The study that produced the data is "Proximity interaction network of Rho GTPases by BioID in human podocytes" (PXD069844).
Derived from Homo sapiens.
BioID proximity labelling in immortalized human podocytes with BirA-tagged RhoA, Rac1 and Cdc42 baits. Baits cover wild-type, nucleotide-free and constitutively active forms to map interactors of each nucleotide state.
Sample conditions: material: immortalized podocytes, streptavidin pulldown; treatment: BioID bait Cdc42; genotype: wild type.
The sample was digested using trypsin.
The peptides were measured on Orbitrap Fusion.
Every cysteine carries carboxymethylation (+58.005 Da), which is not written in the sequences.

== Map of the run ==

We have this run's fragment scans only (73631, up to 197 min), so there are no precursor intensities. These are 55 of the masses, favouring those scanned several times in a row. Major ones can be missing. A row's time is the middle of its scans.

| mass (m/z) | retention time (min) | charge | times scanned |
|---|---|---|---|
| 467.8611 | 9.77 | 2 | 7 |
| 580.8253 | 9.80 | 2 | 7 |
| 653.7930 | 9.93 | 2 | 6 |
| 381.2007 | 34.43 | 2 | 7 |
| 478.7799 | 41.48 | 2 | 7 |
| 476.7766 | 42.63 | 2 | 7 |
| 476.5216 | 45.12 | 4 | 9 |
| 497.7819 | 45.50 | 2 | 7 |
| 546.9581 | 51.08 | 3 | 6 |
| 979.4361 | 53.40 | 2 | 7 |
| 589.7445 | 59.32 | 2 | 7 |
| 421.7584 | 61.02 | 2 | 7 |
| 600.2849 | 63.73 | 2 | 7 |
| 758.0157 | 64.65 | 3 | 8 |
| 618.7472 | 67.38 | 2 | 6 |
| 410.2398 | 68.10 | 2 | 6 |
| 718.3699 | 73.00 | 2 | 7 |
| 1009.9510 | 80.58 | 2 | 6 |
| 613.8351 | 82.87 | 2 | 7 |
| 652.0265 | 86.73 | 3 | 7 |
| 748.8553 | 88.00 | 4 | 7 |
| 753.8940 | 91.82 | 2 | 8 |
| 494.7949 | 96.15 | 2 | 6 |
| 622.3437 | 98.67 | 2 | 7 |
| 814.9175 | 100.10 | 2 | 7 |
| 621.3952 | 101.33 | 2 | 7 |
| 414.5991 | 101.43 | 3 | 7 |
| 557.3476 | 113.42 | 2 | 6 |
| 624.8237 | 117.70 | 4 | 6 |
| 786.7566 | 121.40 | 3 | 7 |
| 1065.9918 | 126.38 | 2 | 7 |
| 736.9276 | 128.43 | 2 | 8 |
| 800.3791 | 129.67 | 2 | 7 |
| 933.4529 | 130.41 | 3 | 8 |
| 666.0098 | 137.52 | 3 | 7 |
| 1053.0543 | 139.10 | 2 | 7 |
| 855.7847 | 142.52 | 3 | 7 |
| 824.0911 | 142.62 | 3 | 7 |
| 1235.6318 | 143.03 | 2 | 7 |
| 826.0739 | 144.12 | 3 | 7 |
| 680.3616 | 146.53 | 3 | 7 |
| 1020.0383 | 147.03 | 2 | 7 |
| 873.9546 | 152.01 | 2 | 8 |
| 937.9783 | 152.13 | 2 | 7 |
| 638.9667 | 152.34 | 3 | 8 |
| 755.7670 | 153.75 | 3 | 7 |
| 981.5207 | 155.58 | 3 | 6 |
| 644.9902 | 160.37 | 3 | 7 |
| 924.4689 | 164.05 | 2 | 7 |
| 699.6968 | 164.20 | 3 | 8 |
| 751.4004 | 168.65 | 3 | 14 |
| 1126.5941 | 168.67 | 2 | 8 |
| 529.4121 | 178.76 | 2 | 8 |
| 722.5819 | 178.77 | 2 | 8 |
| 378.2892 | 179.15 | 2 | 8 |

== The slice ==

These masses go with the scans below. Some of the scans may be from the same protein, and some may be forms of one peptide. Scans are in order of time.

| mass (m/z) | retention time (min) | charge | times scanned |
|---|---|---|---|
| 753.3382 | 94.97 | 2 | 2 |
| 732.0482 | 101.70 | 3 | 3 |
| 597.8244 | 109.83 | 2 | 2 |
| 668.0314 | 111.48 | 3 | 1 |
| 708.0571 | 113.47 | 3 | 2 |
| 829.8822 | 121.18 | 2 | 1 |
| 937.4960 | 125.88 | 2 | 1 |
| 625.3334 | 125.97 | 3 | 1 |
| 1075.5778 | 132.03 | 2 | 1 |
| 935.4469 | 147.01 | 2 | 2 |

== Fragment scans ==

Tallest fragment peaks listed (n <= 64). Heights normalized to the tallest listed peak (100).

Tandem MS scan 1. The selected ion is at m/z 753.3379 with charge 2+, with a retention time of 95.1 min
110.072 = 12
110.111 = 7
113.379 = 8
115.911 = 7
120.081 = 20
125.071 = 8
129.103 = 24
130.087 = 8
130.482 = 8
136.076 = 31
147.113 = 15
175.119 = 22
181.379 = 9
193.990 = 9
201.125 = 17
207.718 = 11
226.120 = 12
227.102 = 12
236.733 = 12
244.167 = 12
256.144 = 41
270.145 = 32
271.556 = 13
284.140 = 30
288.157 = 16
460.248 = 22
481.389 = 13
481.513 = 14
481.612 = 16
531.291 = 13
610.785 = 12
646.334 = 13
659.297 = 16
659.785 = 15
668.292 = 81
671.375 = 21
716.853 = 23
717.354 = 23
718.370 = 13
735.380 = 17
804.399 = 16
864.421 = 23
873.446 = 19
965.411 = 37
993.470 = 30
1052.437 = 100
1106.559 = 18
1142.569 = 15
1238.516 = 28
Peak annotations: 175.119 = y1 +R | 531.291 = y4 +EVQ | 717.354 = y6 +AD | 804.399 = y7 +S | 965.411 = y8 +C | 1052.437 = y9 +S | 1238.516 = y10 +W | 668.292 = y11²⁺ +P | 659.297 = y11-H2O²⁺ | 659.785 = y11-NH3²⁺
Proposed peptide: GLPWSCSADEVQR [near certain]
Protein: Heterogeneous nuclear ribonucleoprotein H (HNRNPH1, P31943)
Another precursor seems to contribute: ISSLLEEQFQQGK, charge 2, m/z 753.89; its peaks: 147.113 = y1 | 201.125 = b2 | 288.157 = b3 | 735.380 = y6 | 864.421 = y7 | 993.470 = y8 | 1106.559 = y9

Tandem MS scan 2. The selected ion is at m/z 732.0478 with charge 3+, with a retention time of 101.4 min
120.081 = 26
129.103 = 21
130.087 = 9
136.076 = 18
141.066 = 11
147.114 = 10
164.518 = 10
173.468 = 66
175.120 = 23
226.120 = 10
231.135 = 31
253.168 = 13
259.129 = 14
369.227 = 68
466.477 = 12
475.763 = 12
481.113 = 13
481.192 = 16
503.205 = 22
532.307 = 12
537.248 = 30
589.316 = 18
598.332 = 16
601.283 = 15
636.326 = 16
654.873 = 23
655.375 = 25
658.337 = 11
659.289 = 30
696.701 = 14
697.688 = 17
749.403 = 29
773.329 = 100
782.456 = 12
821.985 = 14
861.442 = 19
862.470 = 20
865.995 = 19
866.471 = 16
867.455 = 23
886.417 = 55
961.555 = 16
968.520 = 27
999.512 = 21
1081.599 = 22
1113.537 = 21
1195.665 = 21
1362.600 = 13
Peak annotations: 175.120 = y1 +R | 369.227 = y3 +PP | 659.289 = y5 +CE | 773.329 = y6 +N | 886.417 = y7 +L | 999.512 = y8 +L | 1113.537 = y9 +N | 867.455 = b8 | 968.520 = b9 +T | 1081.599 = b10 +L | 1195.665 = b11 +N | 598.332 = b11²⁺ | 654.873 = b12²⁺ +L | 253.168 = b2-NH3 | 475.763 = b9-H2O²⁺ | 532.307 = b10-H2O²⁺ | 589.316 = b11-H2O²⁺ | 655.375 = b12²⁺+i
Proposed peptide: IRPLNSEGTLNLLNCEPPR [near certain]
Protein: Serine/threonine-protein kinase MRCK beta (CDC42BPB, Q9Y5S2)

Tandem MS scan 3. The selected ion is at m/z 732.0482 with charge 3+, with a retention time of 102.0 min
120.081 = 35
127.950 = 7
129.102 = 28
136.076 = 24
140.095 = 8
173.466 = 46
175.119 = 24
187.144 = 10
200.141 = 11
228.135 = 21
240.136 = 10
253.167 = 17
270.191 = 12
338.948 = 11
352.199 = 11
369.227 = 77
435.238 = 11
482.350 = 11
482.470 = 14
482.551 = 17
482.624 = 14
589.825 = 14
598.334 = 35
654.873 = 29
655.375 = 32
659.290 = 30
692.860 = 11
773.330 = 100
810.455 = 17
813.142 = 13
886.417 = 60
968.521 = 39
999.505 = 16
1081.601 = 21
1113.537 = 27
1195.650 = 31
The same precursor as scan 2. Shared peaks include that scan's b12²⁺, y1, y3, y5, y6, y7, y8 and y9.
Peak annotations: 175.119 = y1 +R | 369.227 = y3 +PP | 659.290 = y5 +CE | 773.330 = y6 +N | 886.417 = y7 +L | 999.505 = y8 +L | 1113.537 = y9 +N | 692.860 = y12²⁺ +GTL | 270.191 = b2 +IR | 810.455 = b7 | 968.521 = b9 +GT | 1081.601 = b10 +L | 1195.650 = b11 +N | 598.334 = b11²⁺ | 654.873 = b12²⁺ +L | 352.199 = y3-NH3 | 253.167 = b2-NH3 | 589.825 = b11-NH3²⁺ | 200.141 = int LN-CO | 228.135 = int LN | 655.375 = b12²⁺+i
Proposed peptide: IRPLNSEGTLNLLNCEPPR [near certain]
Protein: Serine/threonine-protein kinase MRCK beta (CDC42BPB, Q9Y5S2)

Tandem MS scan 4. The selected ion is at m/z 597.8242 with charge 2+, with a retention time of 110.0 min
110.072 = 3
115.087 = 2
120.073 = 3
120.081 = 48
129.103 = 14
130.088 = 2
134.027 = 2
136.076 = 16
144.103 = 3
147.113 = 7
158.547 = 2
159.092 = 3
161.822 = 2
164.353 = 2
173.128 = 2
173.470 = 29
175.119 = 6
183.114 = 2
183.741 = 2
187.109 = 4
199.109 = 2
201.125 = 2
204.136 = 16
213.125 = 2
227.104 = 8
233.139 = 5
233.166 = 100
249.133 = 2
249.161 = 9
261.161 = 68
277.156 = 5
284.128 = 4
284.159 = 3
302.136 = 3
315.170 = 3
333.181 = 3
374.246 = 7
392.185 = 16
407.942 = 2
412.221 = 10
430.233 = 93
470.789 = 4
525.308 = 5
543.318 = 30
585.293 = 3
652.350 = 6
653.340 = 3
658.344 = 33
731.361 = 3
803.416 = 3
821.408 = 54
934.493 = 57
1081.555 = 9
Peak annotations: 147.113 = y1 +K | 204.136 = y2 +G | 333.181 = y3 +E | 430.233 = y4 +P | 543.318 = y5 +L | 658.344 = y6 +D | 821.408 = y7 +Y | 934.493 = y8 +L | 1081.555 = y9 +F | 261.161 = b2 +LF | 374.246 = b3 +L | 129.103 = y1-H2O | 130.088 = y1-NH3 | 187.109 = y2-NH3 | 315.170 = y3-H2O | 412.221 = y4-H2O | 525.308 = y5-H2O | 233.166 = a2 | 199.109 = int PE-CO | 227.104 = int PE | 249.161 = int LY-CO | 277.156 = int LY | 284.128 = int PEG | 392.185 = int LYD | 120.081 = imm F | 136.076 = imm Y
Proposed peptide: LFLYDLPEGK [near certain]
Protein: Serine/threonine-protein kinase MRCK beta (CDC42BPB, Q9Y5S2)

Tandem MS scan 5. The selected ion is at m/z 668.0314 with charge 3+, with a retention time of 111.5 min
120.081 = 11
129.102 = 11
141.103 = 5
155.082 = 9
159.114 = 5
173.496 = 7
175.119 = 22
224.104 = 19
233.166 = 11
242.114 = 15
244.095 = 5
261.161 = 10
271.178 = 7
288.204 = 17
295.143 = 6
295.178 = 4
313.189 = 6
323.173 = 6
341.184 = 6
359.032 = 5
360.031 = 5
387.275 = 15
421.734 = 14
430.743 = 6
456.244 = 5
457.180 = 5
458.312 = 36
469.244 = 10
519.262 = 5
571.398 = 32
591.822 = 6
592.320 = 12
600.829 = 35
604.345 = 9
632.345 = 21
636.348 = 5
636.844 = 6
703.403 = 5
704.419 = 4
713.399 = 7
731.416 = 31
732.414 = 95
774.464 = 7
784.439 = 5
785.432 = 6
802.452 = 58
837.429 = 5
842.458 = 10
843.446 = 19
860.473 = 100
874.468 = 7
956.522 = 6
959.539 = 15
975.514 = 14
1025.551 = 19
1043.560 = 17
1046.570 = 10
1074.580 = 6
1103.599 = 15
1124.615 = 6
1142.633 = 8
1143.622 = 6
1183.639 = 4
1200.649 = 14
Peak annotations: 175.119 = y1 +R | 288.204 = y2 +L | 387.275 = y3 +V | 458.312 = y4 +A | 571.398 = y5 +L | 732.414 = y6 +C | 860.473 = y7 +Q | 430.743 = y7²⁺ | 959.539 = y8 +V | 1046.570 = y9 +S | 1103.599 = y10 +G | 1200.649 = y11 +P | 600.829 = y11²⁺ | 636.348 = y12²⁺ +A | 519.262 = b4 | 632.345 = b5 +I | 731.416 = b6 +V | 802.452 = b7 +A | 956.522 = b9 +PG | 1043.560 = b10 +S | 1142.633 = b11 +V | 271.178 = y2-NH3 | 843.446 = y7-NH3 | 591.822 = y11-H2O²⁺ | 592.320 = y11-NH3²⁺ | 713.399 = b6-H2O | 784.439 = b7-H2O | 785.432 = b7-NH3 | 1025.551 = b10-H2O | 1124.615 = b11-H2O | 155.082 = int PG | 224.104 = int PGS-H2O | 242.114 = int PGS | 244.095 = int NE | 341.184 = int PGSV | 469.244 = int PGSVQ | 120.081 = imm F | 636.844 = y12²⁺+i
Proposed peptide: KFNEIVAPGSVQCLAVLR [near certain]
Protein: Serine/threonine-protein kinase MRCK beta (CDC42BPB, Q9Y5S2)

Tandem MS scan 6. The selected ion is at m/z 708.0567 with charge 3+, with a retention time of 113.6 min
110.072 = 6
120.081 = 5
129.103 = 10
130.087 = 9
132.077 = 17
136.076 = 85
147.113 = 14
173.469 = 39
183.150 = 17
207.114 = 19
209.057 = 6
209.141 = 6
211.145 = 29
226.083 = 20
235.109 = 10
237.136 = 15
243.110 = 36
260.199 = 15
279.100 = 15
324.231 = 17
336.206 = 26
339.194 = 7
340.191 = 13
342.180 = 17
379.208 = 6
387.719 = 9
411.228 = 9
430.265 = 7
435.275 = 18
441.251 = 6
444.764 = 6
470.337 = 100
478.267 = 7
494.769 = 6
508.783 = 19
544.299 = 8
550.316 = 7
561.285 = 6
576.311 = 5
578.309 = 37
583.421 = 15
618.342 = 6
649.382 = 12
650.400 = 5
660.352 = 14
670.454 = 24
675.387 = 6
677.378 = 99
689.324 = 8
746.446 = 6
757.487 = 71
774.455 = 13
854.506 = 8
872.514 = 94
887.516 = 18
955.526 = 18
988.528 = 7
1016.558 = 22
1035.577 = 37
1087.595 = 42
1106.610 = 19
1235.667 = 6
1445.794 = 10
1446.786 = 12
Peak annotations: 147.113 = y1 +K | 260.199 = y2 +I | 470.337 = y4 +PL | 583.421 = y5 +L | 670.454 = y6 +S | 757.487 = y7 +S | 872.514 = y8 +D | 1035.577 = y9 +Y | 1106.610 = y10 +A | 1235.667 = y11 +E | 1445.794 = y13 +PL | 243.110 = b2 +NQ | 342.180 = b3 +V | 441.251 = b4 +V | 578.309 = b5 +H | 677.378 = b6 +V | 339.194 = b6²⁺ | 387.719 = b7²⁺ +P | 887.516 = b8 +L | 1016.558 = b9 +E | 508.783 = b9²⁺ | 1087.595 = b10 +A | 544.299 = b10²⁺ | 988.528 = b18²⁺ | 129.103 = y1-H2O | 130.087 = y1-NH3 | 854.506 = y8-H2O | 226.083 = b2-NH3 | 561.285 = b5-NH3 | 660.352 = b6-NH3 | 379.208 = b7-NH3²⁺ | 550.316 = a5 | 649.382 = a6 | 183.150 = int PL-CO | 207.114 = int AY-CO | 209.141 = int VH-CO | 211.145 = int PL | 235.109 = int AY | 237.136 = int VH | 279.100 = int YD | 324.231 = int LPL | 336.206 = int VVH | 340.191 = int PLE | 411.228 = int PLEA | 435.275 = int VVHV | 110.072 = imm H | 136.076 = imm Y | 1446.786 = y13+i
Proposed peptide: NQVVHVPLEAYDSSLPLIK [near certain]
Protein: Serine/threonine-protein kinase MRCK beta (CDC42BPB, Q9Y5S2)

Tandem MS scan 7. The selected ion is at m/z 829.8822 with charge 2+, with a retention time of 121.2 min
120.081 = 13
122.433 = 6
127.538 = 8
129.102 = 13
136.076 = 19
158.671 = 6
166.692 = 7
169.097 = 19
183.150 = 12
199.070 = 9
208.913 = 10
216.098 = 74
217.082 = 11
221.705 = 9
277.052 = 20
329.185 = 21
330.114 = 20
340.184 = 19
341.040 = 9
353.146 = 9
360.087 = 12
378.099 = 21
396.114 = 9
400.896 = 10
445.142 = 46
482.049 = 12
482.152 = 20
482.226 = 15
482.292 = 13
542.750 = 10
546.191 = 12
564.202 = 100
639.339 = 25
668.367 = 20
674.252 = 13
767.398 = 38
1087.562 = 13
Peak annotations: 396.114 = y3 +CDT | 564.202 = y5 +PA | 216.098 = b2 +SQ | 329.185 = b3 +L | 668.367 = b6 +PLE | 217.082 = y2-H2O | 378.099 = y3-H2O | 546.191 = y5-H2O | 674.252 = y6-H2O | 199.070 = b2-NH3 | 169.097 = int PA | 277.052 = int CD | 330.114 = int PAC | 445.142 = int PACD | 639.339 = int PLEGLE
Proposed peptide: SQLPLEGLEQPACDT [very likely]
Protein: Serine/threonine-protein kinase MRCK beta (CDC42BPB, Q9Y5S2)

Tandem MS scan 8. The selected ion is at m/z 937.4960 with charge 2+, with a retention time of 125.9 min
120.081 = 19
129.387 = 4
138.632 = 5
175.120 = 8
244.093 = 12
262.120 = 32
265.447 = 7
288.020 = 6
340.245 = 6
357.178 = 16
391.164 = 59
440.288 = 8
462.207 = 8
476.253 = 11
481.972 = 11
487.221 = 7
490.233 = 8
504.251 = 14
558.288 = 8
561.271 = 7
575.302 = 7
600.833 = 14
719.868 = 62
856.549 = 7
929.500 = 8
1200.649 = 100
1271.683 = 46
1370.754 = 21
Relative to scan 5, the neutral mass is about 128.09 Da lighter. Shared peaks include that scan's y1, y11 and y11²⁺. Shifted by that mass: scan 5's b4 to 391.164 (b3 here), b5 to 504.251 (b4 here).
Peak annotations: 175.120 = y1 +R | 1200.649 = y11 | 600.833 = y11²⁺ | 1271.683 = y12 +A | 1370.754 = y13 +V | 262.120 = b2 +FN | 391.164 = b3 +E | 504.251 = b4 +I | 487.221 = b4-NH3 | 476.253 = a4 | 244.093 = int NE | 357.178 = int NEI | 120.081 = imm F
Proposed peptide: FNEIVAPGSVQCLAVLR [very likely]
Protein: Serine/threonine-protein kinase MRCK beta (CDC42BPB, Q9Y5S2)

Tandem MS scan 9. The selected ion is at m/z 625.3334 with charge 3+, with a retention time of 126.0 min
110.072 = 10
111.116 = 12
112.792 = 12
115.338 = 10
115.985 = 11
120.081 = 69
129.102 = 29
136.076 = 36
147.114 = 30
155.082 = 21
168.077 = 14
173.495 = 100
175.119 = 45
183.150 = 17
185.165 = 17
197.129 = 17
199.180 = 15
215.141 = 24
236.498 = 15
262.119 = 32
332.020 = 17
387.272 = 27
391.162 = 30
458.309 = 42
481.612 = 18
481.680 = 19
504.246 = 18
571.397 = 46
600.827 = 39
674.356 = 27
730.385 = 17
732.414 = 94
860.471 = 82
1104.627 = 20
Same neutral mass as scan 8, at another charge and at about the same time. Recurring here: scan 8's b2, b3, b4, y1 and y11²⁺.
Peak annotations: 175.119 = y1 +R | 387.272 = y3 +VL | 458.309 = y4 +A | 571.397 = y5 +L | 732.414 = y6 +C | 860.471 = y7 +Q | 600.827 = y11²⁺ | 262.119 = b2 +FN | 391.162 = b3 +E | 504.246 = b4 +I | 674.356 = b6 +VA | 155.082 = int PG | 120.081 = imm F
Proposed peptide: FNEIVAPGSVQCLAVLR [near certain]
Protein: Serine/threonine-protein kinase MRCK beta (CDC42BPB, Q9Y5S2)

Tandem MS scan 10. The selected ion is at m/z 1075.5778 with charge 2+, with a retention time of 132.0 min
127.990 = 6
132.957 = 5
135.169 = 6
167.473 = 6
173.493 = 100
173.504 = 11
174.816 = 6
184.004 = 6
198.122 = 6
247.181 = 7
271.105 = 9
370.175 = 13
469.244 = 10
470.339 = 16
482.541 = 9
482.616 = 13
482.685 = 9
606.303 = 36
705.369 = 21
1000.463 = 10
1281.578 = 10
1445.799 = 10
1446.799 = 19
Peak annotations: 470.339 = y4 | 1445.799 = y13 | 271.105 = b2 +[+27.9949]-NQ | 370.175 = b3 +V | 469.244 = b4 +V | 606.303 = b5 +H | 705.369 = b6 +V
Proposed peptide: [+27.9949]-NQVVHVPLEAYDSSLPLIK [toss-up]
Protein: Serine/threonine-protein kinase MRCK beta (CDC42BPB, Q9Y5S2), if the peptide is right

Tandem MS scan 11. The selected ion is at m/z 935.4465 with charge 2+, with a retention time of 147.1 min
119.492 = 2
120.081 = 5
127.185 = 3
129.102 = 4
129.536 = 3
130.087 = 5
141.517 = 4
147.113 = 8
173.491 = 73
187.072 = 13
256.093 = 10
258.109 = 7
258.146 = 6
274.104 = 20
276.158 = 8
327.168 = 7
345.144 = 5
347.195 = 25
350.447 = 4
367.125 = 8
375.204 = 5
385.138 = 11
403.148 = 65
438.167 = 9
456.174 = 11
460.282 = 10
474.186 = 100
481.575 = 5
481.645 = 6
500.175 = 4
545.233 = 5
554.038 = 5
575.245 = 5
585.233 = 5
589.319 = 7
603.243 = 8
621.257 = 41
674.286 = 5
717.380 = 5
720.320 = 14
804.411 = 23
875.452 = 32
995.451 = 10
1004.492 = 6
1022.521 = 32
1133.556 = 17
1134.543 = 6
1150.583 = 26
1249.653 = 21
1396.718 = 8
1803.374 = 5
Peak annotations: 147.113 = y1 +K | 276.158 = y2 +E | 347.195 = y3 +A | 460.282 = y4 +I | 589.319 = y5 +E | 717.380 = y6 +Q | 804.411 = y7 +S | 875.452 = y8 +A | 1022.521 = y9 +F | 1150.583 = y10 +Q | 1249.653 = y11 +V | 1396.718 = y12 +F | 274.104 = b3 +[+27.9949]-STG | 403.148 = b4 +E | 474.186 = b5 +A | 621.257 = b6 +F | 720.320 = b7 +V | 995.451 = b9 +QF | 129.102 = y1-H2O | 130.087 = y1-NH3 | 258.146 = y2-H2O | 1133.556 = y10-NH3 | 256.093 = b3-H2O | 385.138 = b4-H2O | 456.174 = b5-H2O | 603.243 = b6-H2O | 187.072 = int GE | 258.109 = int QE | 345.144 = int SQE | 375.204 = int FVQ | 120.081 = imm F
Proposed peptide: [+27.9949]-STGEAFVQFASQEIAEK [very likely]
Protein: Heterogeneous nuclear ribonucleoprotein H (HNRNPH1, P31943) (or a close relative)

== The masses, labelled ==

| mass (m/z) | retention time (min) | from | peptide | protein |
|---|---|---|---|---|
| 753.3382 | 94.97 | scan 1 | GLPWSCSADEVQR | HNRNPH1 |
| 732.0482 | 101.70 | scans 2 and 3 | IRPLNSEGTLNLLNCEPPR | CDC42BPB |
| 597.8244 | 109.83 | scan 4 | LFLYDLPEGK | CDC42BPB |
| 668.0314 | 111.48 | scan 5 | KFNEIVAPGSVQCLAVLR | CDC42BPB |
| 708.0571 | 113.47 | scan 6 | NQVVHVPLEAYDSSLPLIK | CDC42BPB |
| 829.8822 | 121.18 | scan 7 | SQLPLEGLEQPACDT | CDC42BPB |
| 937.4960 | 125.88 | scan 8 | FNEIVAPGSVQCLAVLR | CDC42BPB |
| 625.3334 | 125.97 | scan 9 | FNEIVAPGSVQCLAVLR | CDC42BPB |
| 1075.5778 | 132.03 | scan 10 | [+27.9949]-NQVVHVPLEAYDSSLPLIK (only a guess) | CDC42BPB, if the peptide is right |
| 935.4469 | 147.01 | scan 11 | [+27.9949]-STGEAFVQFASQEIAEK | HNRNPH1 (or a close relative) |

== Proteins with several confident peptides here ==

- Scans 1 and 11: 2 peptides of Heterogeneous nuclear ribonucleoprotein H (HNRNPH1, P31943). These scans cover residues 17-29 and 151-167 of its 449 residues. 1 of the peptides could also come from a close relative.
- Scans 2, 3, 4, 5, 6, 7, 8 and 9: 6 peptides of Serine/threonine-protein kinase MRCK beta (CDC42BPB, Q9Y5S2). These scans cover residues 1126-1135, 1223-1241, 1366-1383, 1503-1521 and 1697-1711 of its 1711 residues. Scan 10 may belong here too.